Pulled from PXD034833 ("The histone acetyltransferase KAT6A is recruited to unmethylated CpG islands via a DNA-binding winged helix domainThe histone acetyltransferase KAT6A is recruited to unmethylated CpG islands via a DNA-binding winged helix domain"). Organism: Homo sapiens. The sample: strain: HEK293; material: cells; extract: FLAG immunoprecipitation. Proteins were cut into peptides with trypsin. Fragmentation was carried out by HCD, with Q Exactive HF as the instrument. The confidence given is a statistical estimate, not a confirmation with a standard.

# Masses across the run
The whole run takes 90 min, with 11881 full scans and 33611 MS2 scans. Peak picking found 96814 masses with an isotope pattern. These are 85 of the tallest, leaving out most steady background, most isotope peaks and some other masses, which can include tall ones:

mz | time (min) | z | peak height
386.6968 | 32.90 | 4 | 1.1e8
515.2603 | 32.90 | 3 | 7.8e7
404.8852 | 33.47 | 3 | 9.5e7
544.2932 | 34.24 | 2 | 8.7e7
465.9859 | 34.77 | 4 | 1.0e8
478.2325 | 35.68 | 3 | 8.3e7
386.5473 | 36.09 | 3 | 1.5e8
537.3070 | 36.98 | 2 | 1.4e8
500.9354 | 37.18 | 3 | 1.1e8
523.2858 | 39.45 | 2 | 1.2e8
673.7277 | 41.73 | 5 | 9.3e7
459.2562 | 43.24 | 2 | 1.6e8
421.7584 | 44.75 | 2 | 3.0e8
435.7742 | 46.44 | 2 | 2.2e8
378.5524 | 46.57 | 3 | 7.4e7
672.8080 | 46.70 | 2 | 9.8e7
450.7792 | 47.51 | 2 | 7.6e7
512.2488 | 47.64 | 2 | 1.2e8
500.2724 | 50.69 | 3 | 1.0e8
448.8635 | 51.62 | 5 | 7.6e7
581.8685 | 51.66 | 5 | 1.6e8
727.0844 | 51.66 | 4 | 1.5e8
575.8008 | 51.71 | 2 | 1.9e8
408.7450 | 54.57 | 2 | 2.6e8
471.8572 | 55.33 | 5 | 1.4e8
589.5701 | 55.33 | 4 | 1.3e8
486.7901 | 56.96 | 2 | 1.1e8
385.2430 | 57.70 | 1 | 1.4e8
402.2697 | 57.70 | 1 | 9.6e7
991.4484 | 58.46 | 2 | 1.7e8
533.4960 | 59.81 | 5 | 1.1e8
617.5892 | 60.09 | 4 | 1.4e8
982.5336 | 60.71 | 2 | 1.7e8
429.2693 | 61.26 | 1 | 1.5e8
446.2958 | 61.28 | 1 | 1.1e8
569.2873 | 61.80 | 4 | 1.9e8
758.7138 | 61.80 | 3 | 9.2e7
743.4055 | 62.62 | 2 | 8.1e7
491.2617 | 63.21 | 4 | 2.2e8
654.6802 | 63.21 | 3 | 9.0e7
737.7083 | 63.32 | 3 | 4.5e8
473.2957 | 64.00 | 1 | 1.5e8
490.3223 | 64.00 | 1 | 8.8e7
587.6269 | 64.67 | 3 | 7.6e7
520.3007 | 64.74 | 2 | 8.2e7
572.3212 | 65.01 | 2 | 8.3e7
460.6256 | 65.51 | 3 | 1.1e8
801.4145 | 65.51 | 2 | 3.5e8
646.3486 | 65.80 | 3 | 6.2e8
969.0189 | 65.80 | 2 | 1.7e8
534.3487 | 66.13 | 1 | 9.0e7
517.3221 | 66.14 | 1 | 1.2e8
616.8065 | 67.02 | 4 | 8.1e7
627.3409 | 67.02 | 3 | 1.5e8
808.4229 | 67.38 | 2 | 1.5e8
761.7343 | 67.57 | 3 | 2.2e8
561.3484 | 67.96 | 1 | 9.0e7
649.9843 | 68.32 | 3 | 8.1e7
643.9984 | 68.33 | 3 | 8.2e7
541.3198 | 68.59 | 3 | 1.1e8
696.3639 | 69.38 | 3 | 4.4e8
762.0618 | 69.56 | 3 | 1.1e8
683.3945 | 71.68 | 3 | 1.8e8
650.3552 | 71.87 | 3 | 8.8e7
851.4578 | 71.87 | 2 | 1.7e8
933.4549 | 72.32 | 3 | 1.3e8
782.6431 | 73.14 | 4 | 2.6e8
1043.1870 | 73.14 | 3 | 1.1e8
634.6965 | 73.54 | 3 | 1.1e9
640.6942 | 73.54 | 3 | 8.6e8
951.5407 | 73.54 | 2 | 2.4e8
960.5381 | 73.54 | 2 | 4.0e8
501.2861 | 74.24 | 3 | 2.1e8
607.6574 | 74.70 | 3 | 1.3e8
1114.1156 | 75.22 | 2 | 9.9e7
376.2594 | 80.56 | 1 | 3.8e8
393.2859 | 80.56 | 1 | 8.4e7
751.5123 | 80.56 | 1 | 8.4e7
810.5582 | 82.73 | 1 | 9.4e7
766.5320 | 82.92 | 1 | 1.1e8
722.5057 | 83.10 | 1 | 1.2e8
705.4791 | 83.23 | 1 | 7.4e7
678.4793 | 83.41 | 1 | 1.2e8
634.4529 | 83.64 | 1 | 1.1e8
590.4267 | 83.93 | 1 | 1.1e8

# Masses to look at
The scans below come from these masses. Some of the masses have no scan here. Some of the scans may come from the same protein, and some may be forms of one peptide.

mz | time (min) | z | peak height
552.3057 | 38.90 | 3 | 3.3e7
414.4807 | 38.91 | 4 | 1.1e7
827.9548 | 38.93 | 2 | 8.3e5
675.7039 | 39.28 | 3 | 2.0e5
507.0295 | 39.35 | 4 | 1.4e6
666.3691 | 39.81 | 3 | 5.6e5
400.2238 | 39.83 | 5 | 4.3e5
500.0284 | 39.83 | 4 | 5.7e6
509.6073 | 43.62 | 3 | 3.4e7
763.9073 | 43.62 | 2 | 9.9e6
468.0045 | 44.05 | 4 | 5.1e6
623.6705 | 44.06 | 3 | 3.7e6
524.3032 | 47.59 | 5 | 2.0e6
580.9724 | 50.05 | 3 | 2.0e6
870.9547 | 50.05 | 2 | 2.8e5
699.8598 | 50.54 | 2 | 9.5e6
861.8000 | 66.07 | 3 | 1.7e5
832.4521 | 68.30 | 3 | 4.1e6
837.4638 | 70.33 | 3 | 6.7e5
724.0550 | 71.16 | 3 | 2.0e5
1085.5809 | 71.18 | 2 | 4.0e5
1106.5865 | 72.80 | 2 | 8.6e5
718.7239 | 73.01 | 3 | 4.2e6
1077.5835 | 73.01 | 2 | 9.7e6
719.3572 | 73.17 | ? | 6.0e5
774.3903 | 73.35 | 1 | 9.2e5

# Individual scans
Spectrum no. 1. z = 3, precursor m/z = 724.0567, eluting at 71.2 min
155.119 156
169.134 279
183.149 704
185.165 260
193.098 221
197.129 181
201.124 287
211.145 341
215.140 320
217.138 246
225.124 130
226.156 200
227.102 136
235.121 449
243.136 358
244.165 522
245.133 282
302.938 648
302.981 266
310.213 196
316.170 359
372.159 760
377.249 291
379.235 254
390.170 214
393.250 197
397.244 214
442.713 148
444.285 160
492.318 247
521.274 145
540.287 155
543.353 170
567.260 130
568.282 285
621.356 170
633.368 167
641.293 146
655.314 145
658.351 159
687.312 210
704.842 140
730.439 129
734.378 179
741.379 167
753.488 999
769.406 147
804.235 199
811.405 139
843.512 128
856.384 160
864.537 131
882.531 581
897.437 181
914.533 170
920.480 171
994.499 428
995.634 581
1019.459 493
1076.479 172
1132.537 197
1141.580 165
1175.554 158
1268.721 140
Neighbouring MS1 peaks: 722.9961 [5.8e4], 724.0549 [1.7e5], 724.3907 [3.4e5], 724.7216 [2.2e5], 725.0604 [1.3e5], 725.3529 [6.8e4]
Suggested sequence: EIM(ox)PVSTQACVIEPIVSIPK (confidence 99%)
Protein: Histone acetyltransferase KAT6A (KAT6A, Q92794)
Assigned peaks:
ion	m/z
y2	244.165
y4	444.285
y5	543.353
y7	753.488
y7²⁺	377.249
y8	882.531
y12	1268.721
b2	243.136
b3	390.170
b10	1076.479
b11	1175.554
y2-H2O	226.156
b2-H2O	225.124
b3-H2O	372.159
b5-H2O	568.282
b6-H2O	655.314
a2	215.140
int PIV	310.213
int CVI	316.170
int PIVS	397.244

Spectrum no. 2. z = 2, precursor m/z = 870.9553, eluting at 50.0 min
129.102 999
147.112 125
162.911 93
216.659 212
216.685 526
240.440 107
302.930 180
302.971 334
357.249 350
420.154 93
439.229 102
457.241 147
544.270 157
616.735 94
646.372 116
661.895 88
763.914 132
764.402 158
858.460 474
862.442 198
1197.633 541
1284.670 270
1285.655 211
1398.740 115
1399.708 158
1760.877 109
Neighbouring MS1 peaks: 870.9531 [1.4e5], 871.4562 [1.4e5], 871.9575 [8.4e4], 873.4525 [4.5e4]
Suggested sequence: DVKNSPLEPDTSTPLK (confidence 90%)
Protein: Histone acetyltransferase KAT6A (KAT6A, Q92794)
Assigned peaks:
ion	m/z
y1	147.112
y3	357.249
y6	646.372
y8	858.460
y11	1197.633
y12	1284.670
y14²⁺	763.914
b4	457.241
b5	544.270
y1-H2O	129.102
b4-H2O	439.229
p-NH3²⁺	862.442

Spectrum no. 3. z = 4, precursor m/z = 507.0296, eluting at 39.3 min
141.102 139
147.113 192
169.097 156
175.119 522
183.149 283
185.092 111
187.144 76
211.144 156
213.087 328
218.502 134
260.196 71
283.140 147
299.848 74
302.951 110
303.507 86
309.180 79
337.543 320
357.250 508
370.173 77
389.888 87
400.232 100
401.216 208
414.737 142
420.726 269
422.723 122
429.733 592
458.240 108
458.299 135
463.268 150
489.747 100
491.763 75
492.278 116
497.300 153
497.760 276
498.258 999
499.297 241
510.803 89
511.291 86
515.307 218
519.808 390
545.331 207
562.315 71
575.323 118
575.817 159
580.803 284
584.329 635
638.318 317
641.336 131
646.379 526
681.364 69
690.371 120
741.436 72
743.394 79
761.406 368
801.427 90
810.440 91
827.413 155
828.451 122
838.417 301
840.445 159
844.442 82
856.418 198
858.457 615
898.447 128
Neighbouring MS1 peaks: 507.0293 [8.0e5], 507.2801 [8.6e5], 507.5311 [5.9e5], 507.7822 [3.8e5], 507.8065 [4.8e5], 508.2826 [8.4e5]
Compared with scan 2, the neutral mass is about 284.19 Da heavier. Recurring here: scan 2's y1, y3, y6 and y8. Moved by the same mass: that scan's b4 to 741.436 (b6 here).
Suggested sequence: KRDVKNSPLEPDTSTPLK (confidence 99%)
Protein: Histone acetyltransferase KAT6A (KAT6A, Q92794)
Assigned peaks:
ion	m/z
y1	147.113
y2	260.196
y3	357.250
y4	458.299
y5	545.331
y6	646.379
y7	761.406
y8	858.457
y8²⁺	429.733
b3	400.232
b4	499.297
b6	741.436
b7²⁺	414.737
b8²⁺	463.268
b8³⁺	309.180
b9²⁺	519.808
b10²⁺	584.329
b10³⁺	389.888
b12²⁺	690.371
y7-H2O	743.394
y8-H2O	840.445
y8-H2O²⁺	420.726
b9-H2O²⁺	510.803
b9-NH3²⁺	511.291
b10-H2O²⁺	575.323
b10-NH3²⁺	575.817
b12-H2O²⁺	681.364
int PL-CO	183.149
int SP	185.092
int PL	211.144
int PD	213.087

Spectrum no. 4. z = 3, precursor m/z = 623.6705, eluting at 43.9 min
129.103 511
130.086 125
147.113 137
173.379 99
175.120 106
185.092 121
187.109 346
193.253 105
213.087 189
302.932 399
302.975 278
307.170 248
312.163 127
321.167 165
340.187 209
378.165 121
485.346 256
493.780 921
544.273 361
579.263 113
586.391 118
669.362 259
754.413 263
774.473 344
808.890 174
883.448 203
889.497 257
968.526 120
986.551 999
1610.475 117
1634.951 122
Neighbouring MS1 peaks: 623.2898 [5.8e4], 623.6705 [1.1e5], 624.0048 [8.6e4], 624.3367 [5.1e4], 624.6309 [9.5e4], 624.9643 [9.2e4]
Compared with scan 2, this peptide measures about 128.09 Da heavier. Shared peaks include that scan's b5 and y1. Moved by the same mass: that scan's y3 to 485.346 (y4 here), y6 to 774.473 (y7 here), y8 to 986.551 (y9 here).
Suggested sequence: DVKNSPLEPDTSTPLKK (confidence 99%)
Protein: Histone acetyltransferase KAT6A (KAT6A, Q92794)
Assigned peaks:
ion	m/z
y1	147.113
y4	485.346
y5	586.391
y7	774.473
y8	889.497
y9	986.551
y9²⁺	493.780
b5	544.273
b6²⁺	321.167
b7	754.413
b8	883.448
y1-H2O	129.103
y1-NH3	130.086
b6-H2O²⁺	312.163
a2	187.109
int SP	185.092
int PD	213.087
int PLE	340.187

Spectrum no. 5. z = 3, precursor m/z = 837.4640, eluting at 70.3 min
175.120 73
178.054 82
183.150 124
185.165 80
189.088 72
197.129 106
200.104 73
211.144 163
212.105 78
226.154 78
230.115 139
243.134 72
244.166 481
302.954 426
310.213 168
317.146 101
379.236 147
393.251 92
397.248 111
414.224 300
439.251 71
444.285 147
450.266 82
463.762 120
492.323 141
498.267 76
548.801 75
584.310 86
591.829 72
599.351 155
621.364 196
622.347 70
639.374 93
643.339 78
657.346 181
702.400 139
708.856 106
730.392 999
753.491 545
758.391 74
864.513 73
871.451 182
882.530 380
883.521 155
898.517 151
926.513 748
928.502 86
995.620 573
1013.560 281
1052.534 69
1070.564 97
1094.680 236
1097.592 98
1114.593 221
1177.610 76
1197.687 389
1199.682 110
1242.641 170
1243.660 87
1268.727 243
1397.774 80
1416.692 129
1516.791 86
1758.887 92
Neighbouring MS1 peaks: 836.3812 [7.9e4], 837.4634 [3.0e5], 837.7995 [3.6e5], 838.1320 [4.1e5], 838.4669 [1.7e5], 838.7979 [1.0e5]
Relative to scan 1, the neutral mass is about 340.22 Da heavier. Shared peaks include that scan's y2, y4, y7, y8 and y12. Shifted by that mass: that scan's b3 to 730.392 (b6 here), b10 to 1416.692 (b13 here).
Suggested sequence: LSREIMPVSTQACVIEPIVSIPK (confidence 99%)
Protein: Histone acetyltransferase KAT6A (KAT6A, Q92794)
Assigned peaks:
ion	m/z
y2	244.166
y4	444.285
y7	753.491
y8	882.530
y9	995.620
y10	1094.680
y11	1197.687
y12	1268.727
b5	599.351
b6	730.392
b7²⁺	414.224
b8	926.513
b8²⁺	463.762
b9	1013.560
b10	1114.593
b11	1242.641
b12²⁺	657.346
b13	1416.692
b13²⁺	708.856
b14²⁺	758.391
y2-H2O	226.154
y8-H2O	864.513
b9-H2O²⁺	498.267
b10-H2O²⁺	548.801
a6	702.400
a8	898.517
int PI-CO	183.150
int ST	189.088
int PV	197.129
int QA	200.104
int PI	211.144
int TQ-H2O	212.105
int TQ	230.115
int EI	243.134
int PIV	310.213
int STQ	317.146
int PIVS	397.248

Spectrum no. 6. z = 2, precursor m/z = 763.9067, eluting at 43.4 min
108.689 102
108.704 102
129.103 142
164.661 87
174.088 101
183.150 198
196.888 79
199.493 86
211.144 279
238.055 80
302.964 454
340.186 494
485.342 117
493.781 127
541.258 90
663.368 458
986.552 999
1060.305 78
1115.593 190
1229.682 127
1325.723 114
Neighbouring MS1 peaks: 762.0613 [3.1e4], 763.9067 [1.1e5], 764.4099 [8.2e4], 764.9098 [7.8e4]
Relative to scan 4, the neutral mass is about 342.19 Da lighter. Shared peaks include scan 4's y4, y9 and y9²⁺. Moved by the same mass: scan 4's b8 to 541.258 (b5 here).
Suggested sequence: NSPLEPDTSTPLKK (confidence 90%)
Protein: Histone acetyltransferase KAT6A (KAT6A, Q92794)
Assigned peaks:
ion	m/z
y4	485.342
y9	986.552
y9²⁺	493.781
y10	1115.593
y12	1325.723
y12²⁺	663.368
b5	541.258
y1-H2O	129.103
a2	174.088
int PL-CO	183.150
int PL	211.144
int PLE	340.186

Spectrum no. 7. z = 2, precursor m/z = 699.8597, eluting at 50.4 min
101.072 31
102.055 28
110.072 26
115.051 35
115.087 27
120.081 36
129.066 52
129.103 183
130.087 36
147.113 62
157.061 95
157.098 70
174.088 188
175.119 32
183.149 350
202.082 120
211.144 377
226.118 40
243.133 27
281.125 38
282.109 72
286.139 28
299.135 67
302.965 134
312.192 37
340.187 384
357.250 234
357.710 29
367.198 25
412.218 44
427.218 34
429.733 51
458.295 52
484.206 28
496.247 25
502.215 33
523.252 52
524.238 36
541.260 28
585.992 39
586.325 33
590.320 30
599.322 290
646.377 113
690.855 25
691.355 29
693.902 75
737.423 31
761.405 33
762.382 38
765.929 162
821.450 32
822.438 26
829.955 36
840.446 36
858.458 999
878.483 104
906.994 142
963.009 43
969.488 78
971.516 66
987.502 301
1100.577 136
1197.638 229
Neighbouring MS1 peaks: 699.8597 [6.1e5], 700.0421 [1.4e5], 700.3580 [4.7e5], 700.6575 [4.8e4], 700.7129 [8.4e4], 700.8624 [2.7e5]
Relative to scan 6, this peptide measures about 128.09 Da lighter. Shared peaks include scan 6's b5. Moved by the same mass, divided by the ion's charge: that scan's y4 to 357.250 (y3 here), y9 to 858.458 (y8 here), y9²⁺ to 429.733 (y8²⁺ here), y10 to 987.502 (y9 here), y12 to 1197.638 (y11 here).
Suggested sequence: NSPLEPDTSTPLK (confidence 99%)
Protein: Histone acetyltransferase KAT6A (KAT6A, Q92794)
Assigned peaks:
ion	m/z
y1	147.113
y3	357.250
y4	458.295
y6	646.377
y7	761.405
y8	858.458
y8²⁺	429.733
y9	987.502
y10	1100.577
y11	1197.638
y11²⁺	599.322
b2	202.082
b3	299.135
b4	412.218
b5	541.260
y1-H2O	129.103
y1-NH3	130.087
y8-H2O	840.446
y9-H2O	969.488
y11-H2O²⁺	590.320
b3-H2O	281.125
b3-NH3	282.109
b5-H2O	523.252
b5-NH3	524.238
a2	174.088
p-H2O²⁺	690.855
int PL-CO	183.149
int PL	211.144
int LE	243.133
int STP	286.139
int TPL	312.192
int PLE	340.187
int SPLE	427.218
int PDTST	502.215
immonium E	102.055
p-H2O²⁺ isotope	691.355

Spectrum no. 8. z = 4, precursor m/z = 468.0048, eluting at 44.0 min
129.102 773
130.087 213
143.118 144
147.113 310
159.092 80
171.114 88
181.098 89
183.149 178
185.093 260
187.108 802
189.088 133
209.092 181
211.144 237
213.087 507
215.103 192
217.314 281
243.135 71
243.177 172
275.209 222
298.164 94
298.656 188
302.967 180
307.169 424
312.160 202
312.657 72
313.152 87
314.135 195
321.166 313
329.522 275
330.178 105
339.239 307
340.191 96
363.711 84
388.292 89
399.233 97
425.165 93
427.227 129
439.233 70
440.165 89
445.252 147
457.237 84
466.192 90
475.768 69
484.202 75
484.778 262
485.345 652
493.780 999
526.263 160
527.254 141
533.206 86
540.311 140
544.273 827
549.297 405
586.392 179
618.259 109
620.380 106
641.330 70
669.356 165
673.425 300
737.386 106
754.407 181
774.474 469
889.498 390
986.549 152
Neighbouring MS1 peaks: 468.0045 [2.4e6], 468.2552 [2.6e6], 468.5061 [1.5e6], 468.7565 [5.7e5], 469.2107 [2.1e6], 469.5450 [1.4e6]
The same neutral mass as scan 4, at another charge and at about the same time. The peaks in common include that scan's b7, y1, y4, y5, y7, y8, y9 and y9²⁺.
Suggested sequence: DVKNSPLEPDTSTPLKK (confidence 99%)
Protein: Histone acetyltransferase KAT6A (KAT6A, Q92794)
Assigned peaks:
ion	m/z
y1	147.113
y2	275.209
y3	388.292
y4	485.345
y4²⁺	243.177
y5	586.392
y6	673.425
y7	774.474
y8	889.498
y8²⁺	445.252
y9	986.549
y9²⁺	493.780
y9³⁺	329.522
b2	215.103
b4	457.237
b5	544.273
b6	641.330
b6²⁺	321.166
b7	754.407
y1-H2O	129.102
y1-NH3	130.087
y9-H2O²⁺	484.778
y10-H2O²⁺	549.297
b4-H2O	439.233
b5-H2O	526.263
b6-H2O²⁺	312.160
b6-NH3²⁺	312.657
b7-NH3	737.386
a2	187.108
int PL-CO	183.149
int SP	185.093
int TS	189.088
int PL	211.144
int PD	213.087
int LE	243.135
int PDT	314.135
int KNS	330.178
int PLK	339.239
int KNSP	427.227

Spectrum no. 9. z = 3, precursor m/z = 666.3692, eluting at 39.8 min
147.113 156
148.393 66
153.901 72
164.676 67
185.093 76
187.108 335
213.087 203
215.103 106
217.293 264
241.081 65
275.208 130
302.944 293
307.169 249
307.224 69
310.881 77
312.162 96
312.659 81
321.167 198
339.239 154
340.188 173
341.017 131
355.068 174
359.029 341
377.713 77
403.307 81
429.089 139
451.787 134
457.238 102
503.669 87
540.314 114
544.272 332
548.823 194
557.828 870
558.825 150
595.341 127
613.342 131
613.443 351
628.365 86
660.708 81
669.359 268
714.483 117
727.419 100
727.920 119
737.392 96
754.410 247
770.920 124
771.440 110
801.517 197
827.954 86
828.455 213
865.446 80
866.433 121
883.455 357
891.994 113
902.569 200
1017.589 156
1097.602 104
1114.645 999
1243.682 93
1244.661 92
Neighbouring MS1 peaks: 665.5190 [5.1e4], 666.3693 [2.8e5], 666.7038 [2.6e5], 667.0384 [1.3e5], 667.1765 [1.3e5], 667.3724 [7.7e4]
Relative to scan 8, the neutral mass is about 128.10 Da heavier. The peaks in common include scan 8's b2, b4, b5, b6²⁺, b7, y1 and y2. Moved by the same mass, divided by the ion's charge: that scan's y4 to 613.443 (y5 here), y4²⁺ to 307.224 (y5²⁺ here), y5 to 714.483 (y6 here), y6 to 801.517 (y7 here), y7 to 902.569 (y8 here).
Suggested sequence: DVKNSPLEPDTSTPLKKK (confidence 99%)
Protein: Histone acetyltransferase KAT6A (KAT6A, Q92794)
Assigned peaks:
ion	m/z
y1	147.113
y2	275.208
y3	403.307
y5	613.443
y5²⁺	307.224
y6	714.483
y7	801.517
y8	902.569
y8²⁺	451.787
y9	1017.589
y10	1114.645
y10²⁺	557.828
y11	1243.682
y13²⁺	727.419
y15²⁺	827.954
y16²⁺	891.994
b2	215.103
b4	457.238
b5	544.272
b6²⁺	321.167
b7	754.410
b7²⁺	377.713
b8	883.455
y10-H2O²⁺	548.823
y11-H2O²⁺	613.342
b6-H2O²⁺	312.162
b6-NH3²⁺	312.659
b7-NH3	737.392
b8-H2O	865.446
b8-NH3	866.433
a2	187.108
int SP	185.093
int PD	213.087
int PLK	339.239
int PLE	340.188
y13²⁺ isotope	727.920

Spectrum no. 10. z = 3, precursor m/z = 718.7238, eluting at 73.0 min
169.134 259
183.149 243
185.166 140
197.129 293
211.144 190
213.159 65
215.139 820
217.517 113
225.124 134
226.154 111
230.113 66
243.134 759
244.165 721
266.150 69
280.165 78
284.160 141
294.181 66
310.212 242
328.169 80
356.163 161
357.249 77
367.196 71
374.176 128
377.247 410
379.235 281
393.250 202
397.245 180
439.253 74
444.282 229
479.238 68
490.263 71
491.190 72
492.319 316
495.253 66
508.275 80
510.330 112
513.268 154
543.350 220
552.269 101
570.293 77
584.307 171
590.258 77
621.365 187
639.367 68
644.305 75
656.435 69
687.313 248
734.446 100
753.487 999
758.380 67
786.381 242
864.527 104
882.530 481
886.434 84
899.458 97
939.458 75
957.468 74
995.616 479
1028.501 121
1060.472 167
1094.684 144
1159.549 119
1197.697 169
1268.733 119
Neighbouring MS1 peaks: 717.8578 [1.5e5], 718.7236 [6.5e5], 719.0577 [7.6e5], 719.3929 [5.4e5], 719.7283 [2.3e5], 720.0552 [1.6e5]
Compared with scan 1, this peptide measures about 16.00 Da lighter. The peaks in common include that scan's b2, y2, y4, y5, y7, y7²⁺, y8 and y12. Shifted by that mass: that scan's b3 to 374.176, b10 to 1060.472, b11 to 1159.549.
Suggested sequence: EIMPVSTQACVIEPIVSIPK (confidence 99%)
Protein: Histone acetyltransferase KAT6A (KAT6A, Q92794)
Assigned peaks:
ion	m/z
y2	244.165
y3	357.249
y4	444.282
y5	543.350
y6	656.435
y7	753.487
y7²⁺	377.247
y8	882.530
y9	995.616
y10	1094.684
y11	1197.697
y12	1268.733
b2	243.134
b3	374.176
b5	570.293
b7	758.380
b8	886.434
b9	957.468
b10	1060.472
b11	1159.549
y2-H2O	226.154
y8-H2O	864.527
b2-H2O	225.124
b3-H2O	356.163
b9-H2O	939.458
a2	215.139
int PV-CO	169.134
int PI-CO	183.149
int VI-CO	185.166
int PV	197.129
int PI	211.144
int VI	213.159
int TQ	230.113
int PVS-H2O	266.150
int PVS	284.160
int PIV	310.212
int MPV	328.169
int PIVS	397.245
int VIEP	439.253
int PIVSI	510.330
int PVSTQ	513.268
int PVSTQA	584.307

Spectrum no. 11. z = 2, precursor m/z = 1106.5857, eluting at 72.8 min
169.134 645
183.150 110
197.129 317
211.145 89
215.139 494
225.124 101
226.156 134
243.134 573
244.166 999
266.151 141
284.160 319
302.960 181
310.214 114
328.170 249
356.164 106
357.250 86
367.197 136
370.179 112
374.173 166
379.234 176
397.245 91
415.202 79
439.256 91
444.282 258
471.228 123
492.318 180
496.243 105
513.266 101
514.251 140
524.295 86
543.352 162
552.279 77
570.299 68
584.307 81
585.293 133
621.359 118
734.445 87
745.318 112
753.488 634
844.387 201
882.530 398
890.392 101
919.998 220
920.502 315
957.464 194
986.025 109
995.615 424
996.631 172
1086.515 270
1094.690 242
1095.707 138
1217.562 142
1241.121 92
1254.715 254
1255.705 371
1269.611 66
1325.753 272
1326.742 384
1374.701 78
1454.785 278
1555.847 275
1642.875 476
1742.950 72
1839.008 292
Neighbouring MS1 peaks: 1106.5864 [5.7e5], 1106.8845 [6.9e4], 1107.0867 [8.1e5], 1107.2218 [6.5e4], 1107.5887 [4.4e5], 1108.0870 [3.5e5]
Compared with scan 10, the neutral mass is about 58.01 Da heavier. The peaks in common include scan 10's y2, y3, y4, y5, y7, y8, y9 and y10. Shifted by that mass: scan 10's b11 to 1217.562.
Suggested sequence: EIMPVSTQ(deam)AC(cam)VIEPIVSIPK (confidence 98%)
Protein: Histone acetyltransferase KAT6A (KAT6A, Q92794)
Assigned peaks:
ion	m/z
y2	244.166
y3	357.250
y4	444.282
y5	543.352
y7	753.488
y8	882.530
y9	995.615
y10	1094.690
y11	1254.715
y12	1325.753
y13	1454.785
y14	1555.847
y15	1642.875
y17	1839.008
y17²⁺	919.998
b2	243.134
b3	374.173
b4	471.228
b5	570.299
b11	1217.562
y2-H2O	226.156
b2-H2O	225.124
b3-H2O	356.164
a2	215.139
int PV-CO	169.134
int PI-CO	183.150
int PV	197.129
int PI	211.145
int PVS-H2O	266.151
int PVS	284.160
int PIV	310.214
int MPV	328.170
int PIVS	397.245
int MPVS	415.202
int VIEP	439.256
int PVSTQ(deam)	514.251
int PVSTQ(deam)A	585.293
y17²⁺ isotope	920.502

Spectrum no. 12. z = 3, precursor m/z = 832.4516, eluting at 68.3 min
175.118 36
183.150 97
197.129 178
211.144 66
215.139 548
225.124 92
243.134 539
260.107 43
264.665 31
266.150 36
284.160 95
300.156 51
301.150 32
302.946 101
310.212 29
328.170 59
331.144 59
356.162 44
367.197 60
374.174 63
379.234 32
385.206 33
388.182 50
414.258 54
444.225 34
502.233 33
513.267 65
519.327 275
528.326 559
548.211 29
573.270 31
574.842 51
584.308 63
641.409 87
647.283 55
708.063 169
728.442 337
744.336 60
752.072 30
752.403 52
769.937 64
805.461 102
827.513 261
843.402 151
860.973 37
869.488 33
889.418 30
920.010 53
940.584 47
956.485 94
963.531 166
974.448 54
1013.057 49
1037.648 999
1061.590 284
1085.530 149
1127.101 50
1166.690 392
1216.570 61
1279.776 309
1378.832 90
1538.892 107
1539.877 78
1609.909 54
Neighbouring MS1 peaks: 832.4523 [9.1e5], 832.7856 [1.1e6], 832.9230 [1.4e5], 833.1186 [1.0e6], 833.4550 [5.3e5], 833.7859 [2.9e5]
Compared with scan 10, the neutral mass is about 341.18 Da heavier. The peaks in common include that scan's b2 and b3. Moved by the same mass: that scan's y12 to 1609.909 (y15 here).
Suggested sequence: EIMPVSTQAC(cam)VIEPIVSIPKAGR (confidence 99%)
Protein: Histone acetyltransferase KAT6A (KAT6A, Q92794)
Assigned peaks:
ion	m/z
y1	175.118
y5	528.326
y5²⁺	264.665
y6	641.409
y7	728.442
y8	827.513
y8²⁺	414.258
y9	940.584
y10	1037.648
y10²⁺	519.327
y11	1166.690
y12	1279.776
y13	1378.832
y14²⁺	769.937
y15	1609.909
y15²⁺	805.461
y16²⁺	869.488
y17²⁺	920.010
y18²⁺	963.531
y19²⁺	1013.057
y20²⁺	1061.590
y20³⁺	708.063
y21²⁺	1127.101
b2	243.134
b3	374.174
b11	1216.570
y11-H2O²⁺	574.842
y16-NH3²⁺	860.973
b2-H2O	225.124
b3-H2O	356.162
a2	215.139
int PI-CO	183.150
int PV	197.129
int PI	211.144
int C(cam)V	260.107
int PVS-H2O	266.150
int PVS	284.160
int TQA	301.150
int PIV	310.212
int MPV	328.170
int AC(cam)V	331.144
int PVST	385.206
int STQA	388.182
int AC(cam)VI	444.225
int C(cam)VIE	502.233
int PVSTQ	513.267
int PVSTQA	584.308

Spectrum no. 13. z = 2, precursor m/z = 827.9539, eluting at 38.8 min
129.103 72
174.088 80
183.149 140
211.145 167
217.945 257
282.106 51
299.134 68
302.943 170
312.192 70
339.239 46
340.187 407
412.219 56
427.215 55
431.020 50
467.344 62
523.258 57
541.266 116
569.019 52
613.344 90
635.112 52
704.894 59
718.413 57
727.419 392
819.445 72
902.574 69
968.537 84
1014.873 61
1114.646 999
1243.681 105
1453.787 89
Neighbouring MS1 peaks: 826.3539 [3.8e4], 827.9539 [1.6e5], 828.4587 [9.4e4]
Against scan 6, this peptide measures about 128.09 Da heavier. The peaks in common include scan 6's b5. Shifted by that mass, divided by the ion's charge: scan 6's y9 to 1114.646 (y10 here), y10 to 1243.681 (y11 here), y12²⁺ to 727.419 (y13²⁺ here).
Suggested sequence: NSPLEPDTSTPLKKK (confidence 90%)
Protein: Histone acetyltransferase KAT6A (KAT6A, Q92794)
Assigned peaks:
ion	m/z
y8	902.574
y10	1114.646
y11	1243.681
y13²⁺	727.419
b3	299.134
b4	412.219
b5	541.266
y1-H2O	129.103
y11-H2O²⁺	613.344
y13-H2O²⁺	718.413
b3-NH3	282.106
b5-H2O	523.258
a2	174.088
p-NH3²⁺	819.445
int PL-CO	183.149
int PL	211.145
int TPL	312.192
int PLK	339.239
int PLE	340.187
int SPLE	427.215

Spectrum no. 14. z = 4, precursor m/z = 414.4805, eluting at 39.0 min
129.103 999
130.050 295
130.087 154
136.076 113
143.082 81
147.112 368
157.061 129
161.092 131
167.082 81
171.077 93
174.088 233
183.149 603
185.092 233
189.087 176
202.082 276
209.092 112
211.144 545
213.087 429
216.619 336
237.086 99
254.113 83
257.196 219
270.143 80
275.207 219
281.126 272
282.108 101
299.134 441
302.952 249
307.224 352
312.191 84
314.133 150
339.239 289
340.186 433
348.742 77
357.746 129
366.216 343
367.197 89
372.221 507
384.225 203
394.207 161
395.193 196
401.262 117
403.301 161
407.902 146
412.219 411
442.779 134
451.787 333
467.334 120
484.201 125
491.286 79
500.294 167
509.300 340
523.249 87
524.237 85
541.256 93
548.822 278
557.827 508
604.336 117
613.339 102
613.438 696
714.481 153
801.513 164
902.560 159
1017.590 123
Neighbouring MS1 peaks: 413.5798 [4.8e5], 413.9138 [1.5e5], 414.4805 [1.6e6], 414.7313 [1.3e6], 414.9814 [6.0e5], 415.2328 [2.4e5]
Same neutral mass as scan 13, at another charge and at about the same time. The peaks in common include scan 13's b3, b4, b5 and y8.
Suggested sequence: NSPLEPDTSTPLKKK (confidence 99%)
Protein: Histone acetyltransferase KAT6A (KAT6A, Q92794)
Assigned peaks:
ion	m/z
y1	147.112
y2	275.207
y3	403.301
y5	613.438
y5²⁺	307.224
y6	714.481
y6²⁺	357.746
y7	801.513
y7²⁺	401.262
y8	902.560
y8²⁺	451.787
y9	1017.590
y9²⁺	509.300
y10²⁺	557.827
y10³⁺	372.221
b2	202.082
b3	299.134
b4	412.219
b5	541.256
y1-H2O	129.103
y1-NH3	130.087
y2-H2O	257.196
y6-H2O²⁺	348.742
y8-H2O²⁺	442.779
y9-H2O²⁺	500.294
y10-H2O²⁺	548.822
y11-H2O²⁺	613.339
b3-H2O	281.126
b3-NH3	282.108
b4-H2O	394.207
b4-NH3	395.193
b5-H2O	523.249
b5-NH3	524.237
a2	174.088
a4	384.225
int TS-CO	161.092
int SP-H2O	167.082
int TS-H2O	171.077
int PL-CO	183.149
int SP	185.092
int TS	189.087
int PL	211.144
int PD	213.087
int TPL	312.191
int PDT	314.133
int PLK	339.239
int PLE	340.186
int PLKK	467.334

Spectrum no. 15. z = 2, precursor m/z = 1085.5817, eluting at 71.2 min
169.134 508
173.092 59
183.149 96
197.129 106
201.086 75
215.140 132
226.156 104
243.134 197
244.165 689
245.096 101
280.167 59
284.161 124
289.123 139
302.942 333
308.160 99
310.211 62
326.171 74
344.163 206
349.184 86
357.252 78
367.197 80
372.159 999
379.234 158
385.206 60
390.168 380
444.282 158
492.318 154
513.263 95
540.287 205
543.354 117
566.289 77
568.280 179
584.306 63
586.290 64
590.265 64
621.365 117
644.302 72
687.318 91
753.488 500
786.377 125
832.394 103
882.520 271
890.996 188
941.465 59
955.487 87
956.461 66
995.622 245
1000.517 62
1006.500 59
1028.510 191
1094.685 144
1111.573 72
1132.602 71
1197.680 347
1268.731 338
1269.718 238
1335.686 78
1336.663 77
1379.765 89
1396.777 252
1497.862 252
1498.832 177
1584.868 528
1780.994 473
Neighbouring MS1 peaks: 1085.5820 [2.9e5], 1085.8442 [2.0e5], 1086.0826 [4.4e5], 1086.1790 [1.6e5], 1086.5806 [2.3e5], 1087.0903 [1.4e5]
The same neutral mass as scan 1, at another charge and at about the same time. Recurring here: that scan's b2, b3, y2, y4, y5, y7, y8 and y12.
Suggested sequence: EIM(ox)PVSTQACVIEPIVSIPK (confidence 99%)
Protein: Histone acetyltransferase KAT6A (KAT6A, Q92794)
Assigned peaks:
ion	m/z
y2	244.165
y3	357.252
y4	444.282
y5	543.354
y7	753.488
y8	882.520
y9	995.622
y10	1094.685
y11	1197.680
y12	1268.731
y13	1396.777
y14	1497.862
y15	1584.868
y17	1780.994
y17²⁺	890.996
b2	243.134
b3	390.168
b5	586.290
y2-H2O	226.156
y13-NH3	1379.765
b3-CH4SO	326.171
b3-H2O	372.159
b5-H2O	568.280
a2	215.140
int PV-CO	169.134
int PV	197.129
int M(ox)P	245.096
int PVS	284.161
int PIV	310.211
int M(ox)PV	344.163
int PVST	385.206
int PVSTQ	513.263
int PVSTQA	584.306

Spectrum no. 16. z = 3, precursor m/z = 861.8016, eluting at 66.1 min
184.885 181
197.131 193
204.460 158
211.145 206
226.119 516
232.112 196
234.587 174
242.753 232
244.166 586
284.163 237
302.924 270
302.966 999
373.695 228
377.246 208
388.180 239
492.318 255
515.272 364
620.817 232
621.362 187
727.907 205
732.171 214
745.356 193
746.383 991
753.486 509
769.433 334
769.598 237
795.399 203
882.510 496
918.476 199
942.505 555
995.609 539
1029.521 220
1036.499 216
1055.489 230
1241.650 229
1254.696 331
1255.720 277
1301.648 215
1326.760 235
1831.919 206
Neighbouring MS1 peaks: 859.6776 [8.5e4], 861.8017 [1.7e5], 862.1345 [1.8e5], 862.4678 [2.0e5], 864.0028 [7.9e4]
Relative to scan 5, the neutral mass is about 73.01 Da heavier. The peaks in common include that scan's y2, y7 and y9. Moved by the same mass, divided by the ion's charge: that scan's b13²⁺ to 745.356.
Suggested sequence: LSREIM(ox)PVSTQAC(cam)VIEPIVSIPK (confidence 90%)
Protein: Histone acetyltransferase KAT6A (KAT6A, Q92794)
Assigned peaks:
ion	m/z
y2	244.166
y7	753.486
y7²⁺	377.246
y9	995.609
y11	1254.696
b6	746.383
b6²⁺	373.695
b8	942.505
b9	1029.521
b9²⁺	515.272
b13²⁺	745.356
b11-H2O²⁺	620.817
int PI	211.145
int STQA	388.180

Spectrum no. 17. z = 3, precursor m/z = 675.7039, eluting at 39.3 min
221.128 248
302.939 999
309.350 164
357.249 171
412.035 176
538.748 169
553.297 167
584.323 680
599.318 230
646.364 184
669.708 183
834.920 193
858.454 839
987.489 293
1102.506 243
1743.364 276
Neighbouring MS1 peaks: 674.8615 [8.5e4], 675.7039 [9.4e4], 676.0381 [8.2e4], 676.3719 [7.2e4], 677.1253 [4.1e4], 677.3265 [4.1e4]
The same neutral mass as scan 3, at another charge and at about the same time. The peaks in common include that scan's b10²⁺, y3, y6 and y8.
Suggested sequence: KRDVKNSPLEPDTSTPLK (confidence 60%)
Protein: Histone acetyltransferase KAT6A (KAT6A, Q92794), if the peptide is right
Assigned peaks:
ion	m/z
y3	357.249
y6	646.364
y8	858.454
y9	987.489
y11²⁺	599.318
b10²⁺	584.323
b15²⁺	834.920
p-H2O³⁺	669.708

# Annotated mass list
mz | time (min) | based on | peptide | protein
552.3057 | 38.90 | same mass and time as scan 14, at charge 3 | NSPLEPDTSTPLKKK | KAT6A
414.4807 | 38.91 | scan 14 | NSPLEPDTSTPLKKK | KAT6A
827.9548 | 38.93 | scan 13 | NSPLEPDTSTPLKKK | KAT6A
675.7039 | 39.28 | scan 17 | KRDVKNSPLEPDTSTPLK (uncertain) | KAT6A, if the peptide is right
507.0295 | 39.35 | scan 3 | KRDVKNSPLEPDTSTPLK | KAT6A
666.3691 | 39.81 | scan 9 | DVKNSPLEPDTSTPLKKK | KAT6A
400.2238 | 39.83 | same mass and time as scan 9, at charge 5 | DVKNSPLEPDTSTPLKKK | KAT6A
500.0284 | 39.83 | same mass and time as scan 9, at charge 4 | DVKNSPLEPDTSTPLKKK | KAT6A
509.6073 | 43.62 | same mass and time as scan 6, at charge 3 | NSPLEPDTSTPLKK | KAT6A
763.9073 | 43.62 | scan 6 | NSPLEPDTSTPLKK | KAT6A
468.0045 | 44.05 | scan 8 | DVKNSPLEPDTSTPLKK | KAT6A
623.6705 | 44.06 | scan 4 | DVKNSPLEPDTSTPLKK | KAT6A
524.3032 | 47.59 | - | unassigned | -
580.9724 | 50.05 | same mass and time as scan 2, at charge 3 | DVKNSPLEPDTSTPLK | KAT6A
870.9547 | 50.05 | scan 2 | DVKNSPLEPDTSTPLK | KAT6A
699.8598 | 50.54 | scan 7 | NSPLEPDTSTPLK | KAT6A
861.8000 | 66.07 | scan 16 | LSREIM(ox)PVSTQAC(cam)VIEPIVSIPK | KAT6A
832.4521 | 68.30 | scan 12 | EIMPVSTQAC(cam)VIEPIVSIPKAGR | KAT6A
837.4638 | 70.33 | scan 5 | LSREIMPVSTQACVIEPIVSIPK | KAT6A
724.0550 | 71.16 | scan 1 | EIM(ox)PVSTQACVIEPIVSIPK | KAT6A
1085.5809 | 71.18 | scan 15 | EIM(ox)PVSTQACVIEPIVSIPK | KAT6A
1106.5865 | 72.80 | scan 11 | EIMPVSTQ(deam)AC(cam)VIEPIVSIPK | KAT6A
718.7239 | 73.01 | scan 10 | EIMPVSTQACVIEPIVSIPK | KAT6A
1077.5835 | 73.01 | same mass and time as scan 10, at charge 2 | EIMPVSTQACVIEPIVSIPK | KAT6A
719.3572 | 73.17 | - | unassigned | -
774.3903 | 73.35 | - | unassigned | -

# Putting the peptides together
- Scans 1, 2, 3, 4, 5, 6, 7, 8, 9, 10, 11, 12, 13, 14, 15 and 16: 10 peptides of Histone acetyltransferase KAT6A (KAT6A, Q92794). These scans cover residues 1130-1149 and 1175-1200 of its 2004 residues. Scan 17 may belong here too.